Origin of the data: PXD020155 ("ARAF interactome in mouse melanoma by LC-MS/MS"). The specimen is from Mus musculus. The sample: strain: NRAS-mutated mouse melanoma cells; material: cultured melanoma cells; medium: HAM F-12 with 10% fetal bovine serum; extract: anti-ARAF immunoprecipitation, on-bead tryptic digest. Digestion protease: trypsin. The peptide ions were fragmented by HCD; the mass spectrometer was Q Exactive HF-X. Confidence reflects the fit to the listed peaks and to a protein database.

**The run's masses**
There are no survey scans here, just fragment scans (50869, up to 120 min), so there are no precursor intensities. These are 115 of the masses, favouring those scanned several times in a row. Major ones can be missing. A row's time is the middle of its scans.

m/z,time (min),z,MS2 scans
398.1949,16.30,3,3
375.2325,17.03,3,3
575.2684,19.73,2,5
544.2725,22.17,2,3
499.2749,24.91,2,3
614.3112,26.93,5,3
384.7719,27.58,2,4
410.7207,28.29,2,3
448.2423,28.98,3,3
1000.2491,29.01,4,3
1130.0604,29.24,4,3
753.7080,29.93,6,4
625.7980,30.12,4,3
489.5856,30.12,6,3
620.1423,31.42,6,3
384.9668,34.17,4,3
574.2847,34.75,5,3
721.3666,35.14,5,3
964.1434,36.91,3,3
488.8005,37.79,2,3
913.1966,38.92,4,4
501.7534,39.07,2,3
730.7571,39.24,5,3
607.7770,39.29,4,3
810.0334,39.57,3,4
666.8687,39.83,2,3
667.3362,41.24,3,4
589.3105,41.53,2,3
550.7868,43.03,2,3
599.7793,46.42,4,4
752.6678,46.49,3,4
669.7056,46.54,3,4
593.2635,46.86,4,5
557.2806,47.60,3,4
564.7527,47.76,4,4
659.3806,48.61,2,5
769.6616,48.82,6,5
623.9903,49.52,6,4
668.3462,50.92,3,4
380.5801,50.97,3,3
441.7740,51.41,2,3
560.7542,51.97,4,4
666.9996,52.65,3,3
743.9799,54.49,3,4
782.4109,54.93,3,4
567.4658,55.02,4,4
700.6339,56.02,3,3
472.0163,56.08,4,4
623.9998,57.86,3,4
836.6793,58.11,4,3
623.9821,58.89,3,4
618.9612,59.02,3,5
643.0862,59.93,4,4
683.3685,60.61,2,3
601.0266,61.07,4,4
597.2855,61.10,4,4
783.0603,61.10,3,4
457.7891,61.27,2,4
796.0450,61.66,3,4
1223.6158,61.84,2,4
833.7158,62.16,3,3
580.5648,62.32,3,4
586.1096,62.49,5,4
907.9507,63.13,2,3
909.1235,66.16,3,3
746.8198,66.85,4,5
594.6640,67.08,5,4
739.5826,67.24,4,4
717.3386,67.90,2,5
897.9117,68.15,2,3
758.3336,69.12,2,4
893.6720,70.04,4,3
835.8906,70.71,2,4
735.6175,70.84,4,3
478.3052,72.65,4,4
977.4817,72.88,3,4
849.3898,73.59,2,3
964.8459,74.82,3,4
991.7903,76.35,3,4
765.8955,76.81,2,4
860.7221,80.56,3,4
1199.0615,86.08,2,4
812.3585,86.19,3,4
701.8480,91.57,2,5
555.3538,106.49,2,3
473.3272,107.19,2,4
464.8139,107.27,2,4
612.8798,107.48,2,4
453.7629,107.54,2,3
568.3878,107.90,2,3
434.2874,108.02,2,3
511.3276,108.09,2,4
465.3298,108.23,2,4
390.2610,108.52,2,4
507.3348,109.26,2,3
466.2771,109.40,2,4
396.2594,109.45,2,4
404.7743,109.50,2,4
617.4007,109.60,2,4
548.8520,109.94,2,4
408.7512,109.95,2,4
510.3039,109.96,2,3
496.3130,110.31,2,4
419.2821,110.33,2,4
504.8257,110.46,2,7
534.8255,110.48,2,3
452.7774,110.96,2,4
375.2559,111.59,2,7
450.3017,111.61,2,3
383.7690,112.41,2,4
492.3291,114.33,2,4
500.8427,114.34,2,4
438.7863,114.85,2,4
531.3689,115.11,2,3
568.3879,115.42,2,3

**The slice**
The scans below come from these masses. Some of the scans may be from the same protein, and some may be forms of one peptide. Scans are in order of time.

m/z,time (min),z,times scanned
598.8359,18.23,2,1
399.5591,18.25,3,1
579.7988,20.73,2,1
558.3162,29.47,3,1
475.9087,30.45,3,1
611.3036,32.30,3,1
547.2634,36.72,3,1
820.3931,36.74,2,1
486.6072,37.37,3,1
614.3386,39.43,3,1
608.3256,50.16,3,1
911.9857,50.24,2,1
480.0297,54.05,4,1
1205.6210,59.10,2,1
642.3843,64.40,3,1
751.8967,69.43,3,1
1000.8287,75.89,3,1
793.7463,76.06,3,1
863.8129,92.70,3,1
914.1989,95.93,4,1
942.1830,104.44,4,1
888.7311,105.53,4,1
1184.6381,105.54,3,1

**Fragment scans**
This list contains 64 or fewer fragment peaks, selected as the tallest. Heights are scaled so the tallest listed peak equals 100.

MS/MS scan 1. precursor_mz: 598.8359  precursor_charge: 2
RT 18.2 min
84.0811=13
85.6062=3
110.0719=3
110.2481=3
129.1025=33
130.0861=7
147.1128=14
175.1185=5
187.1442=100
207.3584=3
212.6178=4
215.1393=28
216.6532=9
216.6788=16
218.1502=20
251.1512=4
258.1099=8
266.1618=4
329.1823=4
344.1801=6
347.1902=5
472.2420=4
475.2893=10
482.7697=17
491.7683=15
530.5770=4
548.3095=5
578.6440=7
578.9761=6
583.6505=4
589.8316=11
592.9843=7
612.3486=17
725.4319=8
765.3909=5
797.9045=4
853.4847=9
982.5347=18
Assigned peaks: 147.11 (y_1 +K), 218.15 (y_2 +A), 347.19 (y_3 +E), 475.29 (y_4 +K), 612.35 (y_5 +H), 725.43 (y_6 +I), 853.48 (y_7 +Q), 982.53 (y_8 +E), 491.77 (y_8++), 548.31 (y_9++ +I), 215.14 (b_2 +TI), 344.18 (b_3 +E), 472.24 (b_4 +Q), 129.10 (y_1-H2O), 130.09 (y_1-NH3), 329.18 (y_3-H2O), 482.77 (y_8-H2O++), 187.14 (a_2), 589.83 (precursor-H2O++), 251.15 (int(IH)), 258.11 (int(EQ)), 266.16 (int(HK)), 84.08 (K-NH3 immonium), 110.07 (H immonium)
Proposed sequence: TIEQIHKEAK (very strong, 99%)

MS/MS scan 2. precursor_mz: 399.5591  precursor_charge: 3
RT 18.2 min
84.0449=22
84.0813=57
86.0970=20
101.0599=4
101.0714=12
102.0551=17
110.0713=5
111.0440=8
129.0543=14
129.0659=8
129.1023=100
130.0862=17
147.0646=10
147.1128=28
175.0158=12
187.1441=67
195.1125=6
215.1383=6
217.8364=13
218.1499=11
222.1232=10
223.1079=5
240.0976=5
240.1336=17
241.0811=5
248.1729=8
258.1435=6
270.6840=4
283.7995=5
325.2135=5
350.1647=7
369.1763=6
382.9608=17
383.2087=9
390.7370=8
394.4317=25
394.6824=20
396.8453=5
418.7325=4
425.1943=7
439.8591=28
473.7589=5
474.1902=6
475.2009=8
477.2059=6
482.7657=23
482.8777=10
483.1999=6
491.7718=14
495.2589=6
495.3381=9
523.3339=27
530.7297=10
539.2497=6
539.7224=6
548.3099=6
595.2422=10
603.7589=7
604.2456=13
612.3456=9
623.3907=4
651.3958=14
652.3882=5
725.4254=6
Same neutral mass as scan 1, at another charge and at about the same time. Recurring here: that scan's b_2, y_1, y_2, y_5, y_6, y_8++ and y_9++.
Assigned peaks: 147.11 (y_1 +K), 218.15 (y_2 +A), 612.35 (y_5 +HKE), 725.43 (y_6 +I), 491.77 (y_8++ +EQ), 548.31 (y_9++ +I), 215.14 (b_2 +TI), 129.10 (y_1-H2O), 130.09 (y_1-NH3), 418.73 (y_7-NH3++), 482.77 (y_8-H2O++), 187.14 (a_2), 84.04 (E-H2O immonium), 84.08 (K-NH3 immonium), 86.10 (L/I immonium), 101.07 (Q immonium), 102.06 (E immonium), 110.07 (H immonium)
Proposed sequence: TIEQIHKEAK (very strong, 99%)

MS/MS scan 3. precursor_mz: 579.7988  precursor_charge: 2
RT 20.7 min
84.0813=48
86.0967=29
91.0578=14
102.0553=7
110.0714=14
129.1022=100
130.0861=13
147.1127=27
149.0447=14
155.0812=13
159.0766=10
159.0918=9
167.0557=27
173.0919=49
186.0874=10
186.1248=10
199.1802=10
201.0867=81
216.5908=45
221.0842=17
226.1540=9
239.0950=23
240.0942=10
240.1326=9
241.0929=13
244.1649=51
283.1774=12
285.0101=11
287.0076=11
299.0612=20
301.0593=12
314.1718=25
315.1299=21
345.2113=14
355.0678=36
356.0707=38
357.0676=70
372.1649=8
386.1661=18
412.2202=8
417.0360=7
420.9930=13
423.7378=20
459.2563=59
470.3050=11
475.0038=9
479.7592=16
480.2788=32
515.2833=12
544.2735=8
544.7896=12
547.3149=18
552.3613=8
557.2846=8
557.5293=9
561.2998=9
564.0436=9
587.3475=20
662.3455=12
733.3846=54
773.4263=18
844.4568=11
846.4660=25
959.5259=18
Assigned peaks: 147.11 (y_1 +K), 459.26 (y_4 +PSQ), 587.35 (y_5 +K), 773.43 (y_6 +W), 844.46 (y_7 +A), 479.76 (y_8++ +N), 544.27 (y_9++ +E), 201.09 (b_2 +AE), 315.13 (b_3 +N), 386.17 (b_4 +A), 129.10 (y_1-H2O), 130.09 (y_1-NH3), 173.09 (a_2), 372.16 (int(NAW)), 84.08 (K-NH3 immonium), 102.06 (E immonium), 159.09 (W immonium)
Proposed sequence: AENAWKPSQK (very strong, 99%)

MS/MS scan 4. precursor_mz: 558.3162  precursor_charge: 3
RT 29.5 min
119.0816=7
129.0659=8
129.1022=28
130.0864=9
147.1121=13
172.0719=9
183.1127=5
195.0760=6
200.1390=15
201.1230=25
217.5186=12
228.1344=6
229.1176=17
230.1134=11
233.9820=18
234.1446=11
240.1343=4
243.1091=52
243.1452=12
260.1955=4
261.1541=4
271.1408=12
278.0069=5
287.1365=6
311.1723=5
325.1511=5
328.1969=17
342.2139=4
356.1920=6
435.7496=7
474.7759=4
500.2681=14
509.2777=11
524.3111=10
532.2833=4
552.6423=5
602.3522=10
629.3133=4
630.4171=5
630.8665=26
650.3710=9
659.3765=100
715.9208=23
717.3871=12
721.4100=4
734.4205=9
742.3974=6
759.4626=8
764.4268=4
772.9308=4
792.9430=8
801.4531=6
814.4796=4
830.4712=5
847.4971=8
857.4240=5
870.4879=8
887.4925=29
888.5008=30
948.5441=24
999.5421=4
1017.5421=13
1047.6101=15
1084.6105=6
Assigned peaks: 147.11 (y_1 +K), 234.14 (y_2 +S), 734.42 (y_6), 847.50 (y_7 +I), 948.54 (y_8 +T), 474.78 (y_8++), 1047.61 (y_9 +V), 524.31 (y_9++), 602.35 (y_11++ +GV), 630.87 (y_12++ +G), 659.38 (y_13++ +G), 715.92 (y_14++ +L), 772.93 (y_15++ +N), 801.45 (y_16++ +G), 129.07 (b_2 +AG), 243.11 (b_3 +N), 356.19 (b_4 +L), 129.10 (y_1-H2O), 130.09 (y_1-NH3), 717.39 (y_6-NH3), 830.47 (y_7-NH3), 650.37 (y_13-H2O++), 764.43 (y_15-NH3++), 792.94 (y_16-NH3++), 328.20 (a_4), 552.64 (precursor-NH3+++), 172.07 (int(GN)), 183.11 (int(VT-H2O)), 200.14 (int(NL-CO)), 201.12 (int(VT)), 228.13 (int(NL)), 271.14 (int(GGGV))
Proposed sequence: AGNLGGGVVTIERSKSK (very strong, 99%)

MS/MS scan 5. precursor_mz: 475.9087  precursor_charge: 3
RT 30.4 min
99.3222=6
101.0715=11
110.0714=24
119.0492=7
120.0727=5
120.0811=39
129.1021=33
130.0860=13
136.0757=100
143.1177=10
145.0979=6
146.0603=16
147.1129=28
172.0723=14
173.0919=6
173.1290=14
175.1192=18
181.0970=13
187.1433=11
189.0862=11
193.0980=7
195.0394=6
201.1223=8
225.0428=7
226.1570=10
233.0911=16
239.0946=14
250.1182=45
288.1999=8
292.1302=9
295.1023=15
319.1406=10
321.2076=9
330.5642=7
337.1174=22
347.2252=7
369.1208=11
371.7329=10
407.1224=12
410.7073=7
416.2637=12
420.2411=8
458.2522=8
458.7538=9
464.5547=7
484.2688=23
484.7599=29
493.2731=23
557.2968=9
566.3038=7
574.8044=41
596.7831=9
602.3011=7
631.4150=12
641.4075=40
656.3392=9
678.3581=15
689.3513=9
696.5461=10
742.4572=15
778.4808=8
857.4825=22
Assigned peaks: 175.12 (y_1 +R), 288.20 (y_2 +I), 416.26 (y_3 +Q), 641.41 (y_5 +PK), 321.21 (y_5++), 742.46 (y_6 +T), 371.73 (y_6++), 857.48 (y_7 +D), 493.27 (y_8++ +Q), 574.80 (y_9++ +Y), 656.34 (y_10++ +Y), 420.24 (y_7-H2O++), 484.27 (y_8-H2O++), 484.76 (y_8-NH3++), 250.12 (a_2), 226.16 (int(PK)), 292.13 (int(YQ)), 101.07 (Q immonium), 136.08 (Y immonium)
Proposed sequence: NYYQDTPKQIR (very strong, 99%)

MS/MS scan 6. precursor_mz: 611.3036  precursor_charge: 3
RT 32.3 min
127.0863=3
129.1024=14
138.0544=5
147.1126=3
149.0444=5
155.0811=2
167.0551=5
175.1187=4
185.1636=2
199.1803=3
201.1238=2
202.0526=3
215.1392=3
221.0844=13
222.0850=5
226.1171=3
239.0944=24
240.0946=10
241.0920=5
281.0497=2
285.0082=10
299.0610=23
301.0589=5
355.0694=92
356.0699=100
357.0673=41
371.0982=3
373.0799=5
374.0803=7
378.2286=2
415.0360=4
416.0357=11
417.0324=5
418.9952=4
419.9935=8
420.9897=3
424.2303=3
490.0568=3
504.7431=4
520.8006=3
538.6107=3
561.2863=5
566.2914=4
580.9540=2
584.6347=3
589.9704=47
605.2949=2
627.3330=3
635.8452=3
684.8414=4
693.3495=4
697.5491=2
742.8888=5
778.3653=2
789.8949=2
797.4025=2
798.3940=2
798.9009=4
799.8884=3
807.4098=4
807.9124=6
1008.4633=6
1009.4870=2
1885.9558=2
Assigned peaks: 175.12 (y_1 +R), 378.23 (y_6++), 520.80 (y_8++ +ER), 635.85 (y_10++ +TE), 742.89 (y_12++ +VD), 807.41 (y_13++ +E), 538.61 (y_13+++), 627.33 (y_10-NH3++), 684.84 (y_11-NH3++), 798.90 (y_13-NH3++), 155.08 (b_2-CH4SO), 589.97 (precursor-CH4SO+++), 605.29 (precursor-H2O+++), 807.91 (y_13++ isotope)
Proposed sequence: AM(ox)EVDTEERPRDLVR (strong, 90%)

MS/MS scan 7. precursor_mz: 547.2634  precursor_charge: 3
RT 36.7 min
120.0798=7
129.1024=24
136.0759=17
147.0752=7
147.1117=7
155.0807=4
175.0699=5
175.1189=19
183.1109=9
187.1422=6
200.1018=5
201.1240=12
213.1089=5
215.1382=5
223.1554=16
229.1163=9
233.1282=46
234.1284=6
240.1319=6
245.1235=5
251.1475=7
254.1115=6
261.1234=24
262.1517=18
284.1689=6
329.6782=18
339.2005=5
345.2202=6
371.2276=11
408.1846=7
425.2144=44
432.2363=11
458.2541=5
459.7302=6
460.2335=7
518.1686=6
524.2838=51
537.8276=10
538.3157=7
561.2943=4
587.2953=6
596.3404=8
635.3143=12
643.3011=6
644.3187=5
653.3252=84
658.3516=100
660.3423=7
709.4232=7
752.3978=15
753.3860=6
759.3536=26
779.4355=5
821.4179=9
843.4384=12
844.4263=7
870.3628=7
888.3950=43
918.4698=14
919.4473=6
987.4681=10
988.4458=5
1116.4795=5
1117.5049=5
Assigned peaks: 175.12 (y_1 +R), 262.15 (y_2 +S), 425.21 (y_3 +Y), 213.11 (y_3++), 524.28 (y_4 +V), 653.33 (y_5 +E), 752.40 (y_6 +V), 371.23 (b_3 +KEI), 458.25 (b_4 +S), 587.30 (b_5 +E), 644.32 (b_6 +G), 759.35 (b_7 +D), 888.40 (b_8 +E), 987.47 (b_9 +V), 245.12 (y_2-NH3), 408.18 (y_3-NH3), 635.31 (y_5-H2O), 240.13 (b_2-H2O), 183.11 (int(IS-H2O)), 201.12 (int(IS)), 229.12 (int(EV)), 136.08 (Y immonium)
Proposed sequence: KEISEGDEVEVYSR (very strong, 99%)

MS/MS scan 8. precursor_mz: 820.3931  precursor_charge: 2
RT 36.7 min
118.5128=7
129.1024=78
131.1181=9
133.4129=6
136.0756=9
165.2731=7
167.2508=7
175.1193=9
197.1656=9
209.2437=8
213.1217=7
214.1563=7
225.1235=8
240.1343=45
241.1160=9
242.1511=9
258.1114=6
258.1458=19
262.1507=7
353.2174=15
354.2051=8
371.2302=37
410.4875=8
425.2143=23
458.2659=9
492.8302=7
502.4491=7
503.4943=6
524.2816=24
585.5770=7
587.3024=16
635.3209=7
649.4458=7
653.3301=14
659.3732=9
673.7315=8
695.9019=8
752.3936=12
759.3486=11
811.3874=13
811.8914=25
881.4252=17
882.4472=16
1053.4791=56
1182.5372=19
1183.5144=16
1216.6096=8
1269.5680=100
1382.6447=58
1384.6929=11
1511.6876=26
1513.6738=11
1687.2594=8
The same neutral mass as scan 7, at another charge and at about the same time. Recurring here: that scan's b_5, b_7, y_1, y_2, y_3, y_4, y_5 and y_6.
Assigned peaks: 175.12 (y_1 +R), 262.15 (y_2 +S), 425.21 (y_3 +Y), 524.28 (y_4 +V), 653.33 (y_5 +E), 752.39 (y_6 +V), 881.43 (y_7 +E), 1053.48 (y_9 +GD), 1182.54 (y_10 +E), 1269.57 (y_11 +S), 1382.64 (y_12 +I), 1511.69 (y_13 +E), 258.15 (b_2 +KE), 371.23 (b_3 +I), 458.27 (b_4 +S), 587.30 (b_5 +E), 759.35 (b_7 +GD), 635.32 (y_5-H2O), 240.13 (b_2-H2O), 241.12 (b_2-NH3), 353.22 (b_3-H2O), 354.21 (b_3-NH3), 811.39 (precursor-H2O++), 811.89 (precursor-NH3++), 136.08 (Y immonium)
Proposed sequence: KEISEGDEVEVYSR (very strong, 99%)

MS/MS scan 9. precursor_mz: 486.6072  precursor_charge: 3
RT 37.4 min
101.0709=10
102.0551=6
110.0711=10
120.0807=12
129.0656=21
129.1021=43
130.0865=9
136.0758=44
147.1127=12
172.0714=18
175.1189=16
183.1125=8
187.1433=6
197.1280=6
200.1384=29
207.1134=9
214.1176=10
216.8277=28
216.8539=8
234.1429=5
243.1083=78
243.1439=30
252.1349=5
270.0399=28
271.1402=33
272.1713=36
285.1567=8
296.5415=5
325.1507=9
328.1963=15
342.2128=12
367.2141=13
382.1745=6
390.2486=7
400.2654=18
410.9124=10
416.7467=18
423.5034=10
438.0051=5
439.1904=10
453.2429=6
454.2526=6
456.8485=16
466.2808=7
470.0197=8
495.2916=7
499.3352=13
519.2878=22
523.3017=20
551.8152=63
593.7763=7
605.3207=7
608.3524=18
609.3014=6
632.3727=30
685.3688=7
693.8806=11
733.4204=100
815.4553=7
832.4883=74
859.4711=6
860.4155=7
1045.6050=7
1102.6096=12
Relative to scan 4, the neutral mass is about 215.13 Da lighter. The peaks in common include scan 4's b_2, b_3, y_1 and y_2. Shifted by that mass, divided by the ion's charge: that scan's y_6 to 519.29 (y_4 here), y_7 to 632.37 (y_5 here), y_8 to 733.42 (y_6 here), y_8++ to 367.21 (y_6++ here), y_9 to 832.49 (y_7 here).
Assigned peaks: 147.11 (y_1 +K), 234.14 (y_2 +S), 390.25 (y_3 +R), 519.29 (y_4 +E), 632.37 (y_5 +I), 733.42 (y_6 +T), 367.21 (y_6++), 832.49 (y_7 +V), 416.75 (y_7++), 466.28 (y_8++ +V), 1045.61 (y_10 +GG), 523.30 (y_10++), 1102.61 (y_11 +G), 551.82 (y_11++), 608.35 (y_12++ +L), 693.88 (y_14++ +GN), 129.07 (b_2 +AG), 243.11 (b_3 +N), 129.10 (y_1-H2O), 130.09 (y_1-NH3), 815.46 (y_7-NH3), 685.37 (y_14-NH3++), 609.30 (b_8-NH3), 101.07 (a_2), 172.07 (int(GN)), 214.12 (int(GGV)), 271.14 (int(GGGV)), 285.16 (int(GNL)), 102.06 (E immonium)
Proposed sequence: AGNLGGGVVTIERSK (very strong, 99%)

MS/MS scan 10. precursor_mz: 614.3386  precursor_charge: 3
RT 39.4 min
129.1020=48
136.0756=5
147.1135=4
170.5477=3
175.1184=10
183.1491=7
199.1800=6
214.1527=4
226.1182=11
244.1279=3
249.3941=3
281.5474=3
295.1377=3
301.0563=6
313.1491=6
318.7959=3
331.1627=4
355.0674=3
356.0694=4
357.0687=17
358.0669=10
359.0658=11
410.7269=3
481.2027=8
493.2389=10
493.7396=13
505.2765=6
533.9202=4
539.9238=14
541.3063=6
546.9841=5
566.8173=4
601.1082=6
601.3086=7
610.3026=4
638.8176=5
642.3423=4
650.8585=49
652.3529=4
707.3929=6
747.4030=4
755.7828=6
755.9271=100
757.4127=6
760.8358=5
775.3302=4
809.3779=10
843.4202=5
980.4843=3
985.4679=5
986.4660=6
Assigned peaks: 175.12 (y_1 +R), 747.40 (y_6), 566.82 (y_10++), 650.86 (y_12++ +PA), 707.39 (y_13++ +I), 755.93 (y_14++ +P), 546.98 (y_15+++ +K), 331.16 (b_3 +SDK), 541.31 (b_5 +PI), 642.34 (y_12-NH3++), 313.15 (b_3-H2O), 226.12 (int(PAG))
Proposed sequence: SDKPIPAGTARPNTFLR (strong, 90%)

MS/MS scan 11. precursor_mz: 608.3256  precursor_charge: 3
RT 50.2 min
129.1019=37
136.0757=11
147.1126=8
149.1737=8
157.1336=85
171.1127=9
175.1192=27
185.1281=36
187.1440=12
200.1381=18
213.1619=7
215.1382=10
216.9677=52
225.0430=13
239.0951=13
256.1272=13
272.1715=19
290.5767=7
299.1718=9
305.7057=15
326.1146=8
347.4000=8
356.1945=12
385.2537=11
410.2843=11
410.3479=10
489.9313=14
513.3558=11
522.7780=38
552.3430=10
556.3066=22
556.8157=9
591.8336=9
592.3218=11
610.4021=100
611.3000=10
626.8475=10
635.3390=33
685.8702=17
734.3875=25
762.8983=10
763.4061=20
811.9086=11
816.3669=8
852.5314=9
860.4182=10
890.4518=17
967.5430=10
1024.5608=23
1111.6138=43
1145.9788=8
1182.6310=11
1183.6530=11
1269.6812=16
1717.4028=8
Assigned peaks: 175.12 (y_1 +R), 272.17 (y_2 +P), 385.25 (y_3 +L), 513.36 (y_4 +K), 610.40 (y_5 +P), 305.71 (y_5++), 852.53 (y_7 +EI), 967.54 (y_8 +D), 1024.56 (y_9 +G), 1111.61 (y_10 +S), 556.31 (y_10++), 1182.63 (y_11 +A), 591.83 (y_11++), 1269.68 (y_12 +S), 635.34 (y_12++), 685.87 (y_13++ +T), 734.39 (y_14++ +P), 762.90 (y_15++ +G), 185.13 (b_2 +AI), 299.17 (b_3 +N), 356.19 (b_4 +G), 157.13 (a_2), 256.13 (int(GPT))
Proposed sequence: AINGPTSASGDEIPKLPR (very strong, 99%)

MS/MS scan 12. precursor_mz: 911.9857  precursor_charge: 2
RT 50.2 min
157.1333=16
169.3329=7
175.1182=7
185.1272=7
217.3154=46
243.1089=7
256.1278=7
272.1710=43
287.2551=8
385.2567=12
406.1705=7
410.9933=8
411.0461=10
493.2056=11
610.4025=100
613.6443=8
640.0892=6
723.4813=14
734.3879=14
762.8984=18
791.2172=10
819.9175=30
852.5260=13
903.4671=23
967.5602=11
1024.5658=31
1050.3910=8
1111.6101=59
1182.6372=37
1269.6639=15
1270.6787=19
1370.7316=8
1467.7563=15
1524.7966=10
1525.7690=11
The same neutral mass as scan 11, at another charge and at about the same time. Shared peaks include that scan's y_7, y_8, y_9, y_10, y_11, y_12, y_14++ and y_15++.
Assigned peaks: 175.12 (y_1 +R), 272.17 (y_2 +P), 385.26 (y_3 +L), 610.40 (y_5 +PK), 723.48 (y_6 +I), 852.53 (y_7 +E), 967.56 (y_8 +D), 1024.57 (y_9 +G), 1111.61 (y_10 +S), 1182.64 (y_11 +A), 1269.66 (y_12 +S), 1370.73 (y_13 +T), 1467.76 (y_14 +P), 734.39 (y_14++), 1524.80 (y_15 +G), 762.90 (y_15++), 819.92 (y_16++ +N), 185.13 (b_2 +AI), 157.13 (a_2), 903.47 (precursor-NH3++), 256.13 (int(GPT))
Proposed sequence: AINGPTSASGDEIPKLPR (very strong, 99%)

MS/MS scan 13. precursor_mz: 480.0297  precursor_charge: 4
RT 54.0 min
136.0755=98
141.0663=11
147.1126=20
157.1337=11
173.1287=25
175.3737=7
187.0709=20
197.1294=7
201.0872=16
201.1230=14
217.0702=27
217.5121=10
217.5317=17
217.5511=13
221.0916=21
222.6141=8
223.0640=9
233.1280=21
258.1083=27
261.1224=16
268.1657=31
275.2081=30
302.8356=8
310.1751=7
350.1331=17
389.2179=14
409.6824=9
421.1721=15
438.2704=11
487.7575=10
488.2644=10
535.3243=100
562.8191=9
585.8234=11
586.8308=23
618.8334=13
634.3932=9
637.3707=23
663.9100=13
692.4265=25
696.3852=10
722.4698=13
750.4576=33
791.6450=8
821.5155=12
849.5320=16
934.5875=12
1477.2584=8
Assigned peaks: none made
Proposed sequence: none found

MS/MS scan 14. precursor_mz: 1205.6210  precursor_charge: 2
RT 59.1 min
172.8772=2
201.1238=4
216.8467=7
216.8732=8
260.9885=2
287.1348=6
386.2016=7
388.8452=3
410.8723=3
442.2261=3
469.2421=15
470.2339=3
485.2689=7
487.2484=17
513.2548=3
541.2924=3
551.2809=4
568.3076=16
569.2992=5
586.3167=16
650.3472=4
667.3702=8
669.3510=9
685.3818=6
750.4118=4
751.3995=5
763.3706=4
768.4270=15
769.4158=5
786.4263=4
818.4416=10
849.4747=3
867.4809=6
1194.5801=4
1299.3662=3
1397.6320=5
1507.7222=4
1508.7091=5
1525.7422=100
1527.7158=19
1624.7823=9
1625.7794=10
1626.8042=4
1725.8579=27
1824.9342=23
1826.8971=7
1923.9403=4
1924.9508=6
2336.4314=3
Assigned peaks: 818.44 (y_7), 1194.58 (y_10 +FND), 1525.74 (y_13 +PAY), 763.37 (y_13++), 1624.78 (y_14 +V), 1725.86 (y_15 +T), 1824.93 (y_16 +V), 201.12 (b_2 +TV), 487.25 (b_5 +TNA), 586.32 (b_6 +V), 685.38 (b_7 +V), 786.43 (b_8 +T), 1507.72 (y_13-H2O), 1508.71 (y_13-NH3), 469.24 (b_5-H2O), 470.23 (b_5-NH3), 568.31 (b_6-H2O), 569.30 (b_6-NH3), 667.37 (b_7-H2O), 768.43 (b_8-H2O), 769.42 (b_8-NH3), 867.48 (b_9-H2O), 287.13 (int(TNA)), 386.20 (int(VTNA)), 1625.78 (y_14 isotope)
Proposed sequence: TVTNAVVTVPAYFNDSQRQATK (strong, 90%)

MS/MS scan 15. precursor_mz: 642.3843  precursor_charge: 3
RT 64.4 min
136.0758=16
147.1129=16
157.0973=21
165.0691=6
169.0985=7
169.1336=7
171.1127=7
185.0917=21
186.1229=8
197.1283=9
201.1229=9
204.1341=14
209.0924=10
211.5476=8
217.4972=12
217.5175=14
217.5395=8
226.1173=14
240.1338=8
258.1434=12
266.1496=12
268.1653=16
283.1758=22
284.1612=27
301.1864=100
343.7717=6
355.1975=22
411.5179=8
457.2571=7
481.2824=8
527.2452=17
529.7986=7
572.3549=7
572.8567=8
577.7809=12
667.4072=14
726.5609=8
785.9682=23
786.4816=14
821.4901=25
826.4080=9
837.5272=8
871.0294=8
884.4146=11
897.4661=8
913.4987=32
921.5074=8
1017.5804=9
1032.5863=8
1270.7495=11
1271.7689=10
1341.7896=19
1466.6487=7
Assigned peaks: 147.11 (y_1 +K), 204.13 (y_2 +G), 301.19 (y_3 +P), 667.41 (y_7), 837.53 (y_9 +GL), 785.97 (y_17++), 821.49 (y_18++ +A), 871.03 (y_19++ +V), 185.09 (b_2 +SP), 284.16 (b_3 +V), 355.20 (b_4 +A), 1017.58 (b_11), 186.12 (y_2-H2O), 283.18 (y_3-H2O), 266.15 (b_3-H2O), 157.10 (a_2), 169.10 (int(AP)), 169.13 (int(PV-CO)), 171.11 (int(VA)), 197.13 (int(PV)), 240.13 (int(APA)), 268.17 (int(PVA))
Proposed sequence: SPVAPARGPLAAGLGPLVPGK (strong, 90%)

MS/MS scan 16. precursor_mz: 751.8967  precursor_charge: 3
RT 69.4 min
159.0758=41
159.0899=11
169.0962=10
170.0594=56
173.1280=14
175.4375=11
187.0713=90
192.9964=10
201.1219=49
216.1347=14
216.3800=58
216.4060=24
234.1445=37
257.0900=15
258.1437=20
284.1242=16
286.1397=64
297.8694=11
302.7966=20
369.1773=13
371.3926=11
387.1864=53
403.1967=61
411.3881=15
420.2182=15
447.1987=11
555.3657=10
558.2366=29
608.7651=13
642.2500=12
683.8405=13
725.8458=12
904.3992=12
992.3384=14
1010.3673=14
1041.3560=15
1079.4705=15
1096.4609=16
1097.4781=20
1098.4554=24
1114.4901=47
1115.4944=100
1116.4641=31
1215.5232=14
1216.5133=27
Assigned peaks: none made
Proposed sequence: not identified

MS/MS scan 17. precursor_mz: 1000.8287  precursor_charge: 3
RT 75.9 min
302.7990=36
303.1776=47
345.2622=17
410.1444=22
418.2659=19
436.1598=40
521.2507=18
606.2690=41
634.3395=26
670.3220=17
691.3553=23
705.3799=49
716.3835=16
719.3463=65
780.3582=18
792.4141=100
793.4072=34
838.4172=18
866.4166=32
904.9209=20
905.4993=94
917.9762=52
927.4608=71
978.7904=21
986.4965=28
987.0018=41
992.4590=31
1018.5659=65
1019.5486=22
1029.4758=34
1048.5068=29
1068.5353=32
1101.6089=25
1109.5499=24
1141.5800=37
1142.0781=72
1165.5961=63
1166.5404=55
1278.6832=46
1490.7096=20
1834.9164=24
Assigned peaks: 418.27 (y_4), 634.34 (y_6 +SE), 705.38 (y_7 +A), 792.41 (y_8 +S), 905.50 (y_9 +L), 1018.57 (y_10 +I), 1165.60 (y_11 +M(ox)), 1278.68 (y_12 +L), 1834.92 (y_17), 917.98 (y_17++), 986.50 (y_18++ +H), 1141.58 (y_20++ +FY), 606.27 (b_6), 719.35 (b_7 +I), 866.42 (b_8 +F), 1029.48 (b_9 +Y), 1166.54 (b_10 +H), 1048.51 (b_18++), 1101.61 (y_11-CH4SO), 691.36 (a_7), 838.42 (a_8), 436.16 (int(GAC(triox)R)), 987.00 (y_18++ isotope), 1142.08 (y_20++ isotope)
Proposed sequence: AVGAC(triox)RIFYHPETTQLM(ox)ILSASEATVK (moderate, 80%)

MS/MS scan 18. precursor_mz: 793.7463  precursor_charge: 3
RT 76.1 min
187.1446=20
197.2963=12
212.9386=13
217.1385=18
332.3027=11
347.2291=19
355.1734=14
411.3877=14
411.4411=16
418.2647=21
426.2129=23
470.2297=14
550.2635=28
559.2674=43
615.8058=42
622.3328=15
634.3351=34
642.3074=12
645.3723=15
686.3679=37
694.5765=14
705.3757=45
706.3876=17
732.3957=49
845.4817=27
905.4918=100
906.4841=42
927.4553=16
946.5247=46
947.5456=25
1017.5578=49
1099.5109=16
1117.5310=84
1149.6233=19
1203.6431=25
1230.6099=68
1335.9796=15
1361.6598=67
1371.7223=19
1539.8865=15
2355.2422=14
Assigned peaks: 347.23 (y_3 +TVK), 418.26 (y_4 +A), 634.34 (y_6 +SE), 705.38 (y_7 +A), 905.49 (y_9 +LS), 1149.62 (y_11 +MI), 1117.53 (b_9), 559.27 (b_9++), 1230.61 (b_10 +L), 615.81 (b_10++), 1361.66 (b_11 +M), 1099.51 (b_9-H2O), 550.26 (b_9-H2O++)
Proposed sequence: IFYHPETTQLMILSASEATVK (strong, 90%)

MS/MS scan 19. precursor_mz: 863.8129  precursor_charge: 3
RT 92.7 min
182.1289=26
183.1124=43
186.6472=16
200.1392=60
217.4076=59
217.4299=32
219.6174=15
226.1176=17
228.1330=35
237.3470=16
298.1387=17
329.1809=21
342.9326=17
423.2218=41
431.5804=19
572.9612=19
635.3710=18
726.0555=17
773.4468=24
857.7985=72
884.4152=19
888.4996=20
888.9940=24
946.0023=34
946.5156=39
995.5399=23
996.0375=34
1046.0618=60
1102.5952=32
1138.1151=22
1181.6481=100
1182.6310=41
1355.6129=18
Assigned peaks: 423.22 (y_3 +FEK), 635.37 (y_5 +LV), 773.45 (y_13++), 888.50 (y_15++ +TE), 946.00 (y_16++ +D), 995.54 (y_17++ +V), 1046.06 (y_18++ +T), 1102.60 (y_19++ +L), 1138.12 (y_20++ +A), 1181.65 (y_21++ +S), 228.13 (b_2 +QV), 298.14 (b_3-NH3), 200.14 (a_2), 857.80 (precursor-H2O+++), 888.99 (y_15++ isotope), 996.04 (y_17++ isotope)
Proposed sequence: QVSALTVDTEERLKGVIDLVFEK (strong, 90%)

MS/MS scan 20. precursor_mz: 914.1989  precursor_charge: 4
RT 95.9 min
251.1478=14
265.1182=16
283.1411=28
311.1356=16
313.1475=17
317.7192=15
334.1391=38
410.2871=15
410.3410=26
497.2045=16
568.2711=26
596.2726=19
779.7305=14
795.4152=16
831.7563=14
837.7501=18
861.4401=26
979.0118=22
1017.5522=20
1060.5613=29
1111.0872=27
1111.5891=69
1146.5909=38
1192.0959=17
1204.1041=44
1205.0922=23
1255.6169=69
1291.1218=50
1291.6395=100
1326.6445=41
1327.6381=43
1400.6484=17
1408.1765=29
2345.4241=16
Assigned peaks: 979.01 (y_16++), 1060.56 (y_17++ +Y), 1111.09 (y_18++ +T), 1146.59 (y_19++ +A), 1204.10 (y_20++ +D), 1255.62 (y_21++ +C), 1291.12 (y_22++ +A), 1326.64 (y_23++ +A), 1408.18 (y_24++ +Y), 334.14 (b_3 +GEF), 497.20 (b_4 +Y), 596.27 (b_5 +V), 568.27 (a_5), 265.12 (int(TY)), 283.14 (int(FY-CO)), 311.14 (int(FY)), 1111.59 (y_18++ isotope)
Proposed sequence: GEFYVIEYAACDATYNEIVTFERLRPVNQNK isolated at M+1 (strong, 90%)

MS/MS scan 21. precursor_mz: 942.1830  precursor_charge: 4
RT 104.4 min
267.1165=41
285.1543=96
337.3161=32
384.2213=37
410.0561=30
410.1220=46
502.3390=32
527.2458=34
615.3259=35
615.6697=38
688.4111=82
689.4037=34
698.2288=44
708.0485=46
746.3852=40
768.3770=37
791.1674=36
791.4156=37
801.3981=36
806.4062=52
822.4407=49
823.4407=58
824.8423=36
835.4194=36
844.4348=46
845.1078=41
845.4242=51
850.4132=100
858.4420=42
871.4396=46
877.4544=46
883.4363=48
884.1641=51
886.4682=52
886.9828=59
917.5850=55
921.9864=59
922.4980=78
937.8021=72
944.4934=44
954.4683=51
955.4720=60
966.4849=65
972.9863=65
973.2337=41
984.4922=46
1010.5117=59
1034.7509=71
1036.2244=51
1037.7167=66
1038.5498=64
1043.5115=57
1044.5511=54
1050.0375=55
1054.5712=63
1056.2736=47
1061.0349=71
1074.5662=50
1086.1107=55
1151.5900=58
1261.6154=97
Assigned peaks: none made
Proposed sequence: no confident match

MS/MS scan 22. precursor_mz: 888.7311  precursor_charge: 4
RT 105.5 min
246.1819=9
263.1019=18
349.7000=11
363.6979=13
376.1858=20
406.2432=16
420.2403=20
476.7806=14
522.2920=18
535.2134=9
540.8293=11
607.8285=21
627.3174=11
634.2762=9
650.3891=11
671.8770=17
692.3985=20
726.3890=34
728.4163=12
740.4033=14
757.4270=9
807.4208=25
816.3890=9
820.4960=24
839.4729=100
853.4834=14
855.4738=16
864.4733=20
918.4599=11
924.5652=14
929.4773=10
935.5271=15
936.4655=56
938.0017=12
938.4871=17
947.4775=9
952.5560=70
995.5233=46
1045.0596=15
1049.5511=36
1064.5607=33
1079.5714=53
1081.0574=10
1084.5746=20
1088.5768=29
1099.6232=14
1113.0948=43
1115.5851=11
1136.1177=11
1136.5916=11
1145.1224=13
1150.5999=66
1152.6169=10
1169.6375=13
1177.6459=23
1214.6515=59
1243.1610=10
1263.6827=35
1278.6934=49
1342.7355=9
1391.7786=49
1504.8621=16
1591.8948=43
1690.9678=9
Assigned peaks: none made
Proposed sequence: no confident match

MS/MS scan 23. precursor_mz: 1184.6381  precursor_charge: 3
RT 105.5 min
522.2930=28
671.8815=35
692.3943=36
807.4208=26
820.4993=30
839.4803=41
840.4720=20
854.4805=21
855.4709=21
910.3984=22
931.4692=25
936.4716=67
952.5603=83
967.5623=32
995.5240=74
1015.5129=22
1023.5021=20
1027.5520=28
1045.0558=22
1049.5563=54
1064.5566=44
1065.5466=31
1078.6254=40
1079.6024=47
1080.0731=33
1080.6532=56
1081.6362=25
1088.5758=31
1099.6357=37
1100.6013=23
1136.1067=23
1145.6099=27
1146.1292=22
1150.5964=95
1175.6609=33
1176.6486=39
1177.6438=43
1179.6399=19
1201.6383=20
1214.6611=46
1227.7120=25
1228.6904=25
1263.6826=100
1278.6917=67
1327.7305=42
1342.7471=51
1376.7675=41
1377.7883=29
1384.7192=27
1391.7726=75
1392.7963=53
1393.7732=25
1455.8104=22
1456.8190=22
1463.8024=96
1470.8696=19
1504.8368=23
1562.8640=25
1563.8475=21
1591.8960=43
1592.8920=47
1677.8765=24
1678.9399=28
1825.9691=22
Assigned peaks: 522.29 (y_4), 692.39 (y_6 +GI), 807.42 (y_7 +D), 936.47 (y_8 +E), 1049.56 (y_9 +I), 1150.60 (y_10 +T), 1263.68 (y_11 +L), 1376.77 (y_12 +I), 1463.80 (y_13 +S), 1562.86 (y_14 +V), 1677.88 (y_15 +D), 854.48 (b_8), 967.56 (b_9 +L), 1080.65 (b_10 +I), 1227.71 (b_11 +F), 1342.75 (b_12 +D), 671.88 (b_12++), 1455.81 (b_13 +L), 995.52 (b_19++), 1045.06 (b_20++ +V), 1088.58 (b_21++ +S), 1201.64 (b_23++ +IL), 855.47 (b_17-H2O++), 1080.07 (b_21-NH3++), 1136.11 (b_22-H2O++), 1456.82 (b_13 isotope)
Proposed sequence: KVGAERNVLIFDLGGGTFDVSILTIEDGIFEVK (very strong, 99%)

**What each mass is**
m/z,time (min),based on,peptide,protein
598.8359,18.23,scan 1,TIEQIHKEAK,Eif4g3
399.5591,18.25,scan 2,TIEQIHKEAK,Eif4g3
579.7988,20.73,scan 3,AENAWKPSQK,Eif4g3
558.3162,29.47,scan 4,AGNLGGGVVTIERSKSK,Rpl22
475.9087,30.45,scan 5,NYYQDTPKQIR,Nop16
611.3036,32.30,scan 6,AM(ox)EVDTEERPRDLVR,Nop16
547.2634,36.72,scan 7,KEISEGDEVEVYSR,Fxr1
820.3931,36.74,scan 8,KEISEGDEVEVYSR,Fxr1
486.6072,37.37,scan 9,AGNLGGGVVTIERSK,Rpl22
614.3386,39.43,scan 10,SDKPIPAGTARPNTFLR,Eif4g3
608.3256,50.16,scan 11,AINGPTSASGDEIPKLPR,Fxr1
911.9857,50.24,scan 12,AINGPTSASGDEIPKLPR,Fxr1
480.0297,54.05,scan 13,unassigned,-
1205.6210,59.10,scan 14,TVTNAVVTVPAYFNDSQRQATK,Hspa8
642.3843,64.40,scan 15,SPVAPARGPLAAGLGPLVPGK,Mafg
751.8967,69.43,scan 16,unassigned,-
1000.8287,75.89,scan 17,AVGAC(triox)RIFYHPETTQLM(ox)ILSASEATVK (uncertain),"Fxr1, if the peptide is right"
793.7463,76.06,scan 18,IFYHPETTQLMILSASEATVK,Fxr1
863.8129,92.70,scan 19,QVSALTVDTEERLKGVIDLVFEK,Eif4g3
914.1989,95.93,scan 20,GEFYVIEYAACDATYNEIVTFERLRPVNQNK isolated at M+1,Fxr1
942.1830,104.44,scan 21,unassigned,-
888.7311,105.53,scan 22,unassigned,-
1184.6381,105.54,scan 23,KVGAERNVLIFDLGGGTFDVSILTIEDGIFEVK,Hspa8

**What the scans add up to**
- Scans 1, 2, 3, 10 and 19: 4 peptides of Eukaryotic translation initiation factor 4 gamma 3 (Eif4g3, Q80XI3). These scans cover residues 724-733, 771-793, 990-999 and 1132-1148 of its 1579 residues.
- Scans 4 and 9: 2 peptides of Large ribosomal subunit protein eL22 (Rpl22, P67984). These scans cover residues 53-69 of its 128 residues.
- Scans 5 and 6: 2 peptides of Nucleolar protein 16 (Nop16, Q9CPT5). These scans cover residues 75-89 and 139-149 of its 178 residues.
- Scans 7, 8, 11, 12, 18 and 20: 4 peptides of RNA-binding protein FXR1 (Fxr1, Q61584). These scans cover residues 57-70, 89-119, 159-179 and 635-652 of its 677 residues. Scan 17 may belong here too.
- Scans 14 and 23: 2 peptides of Heat shock cognate 71 kDa protein (Hspa8, P63017). These scans cover residues 138-159 and 188-220 of its 646 residues.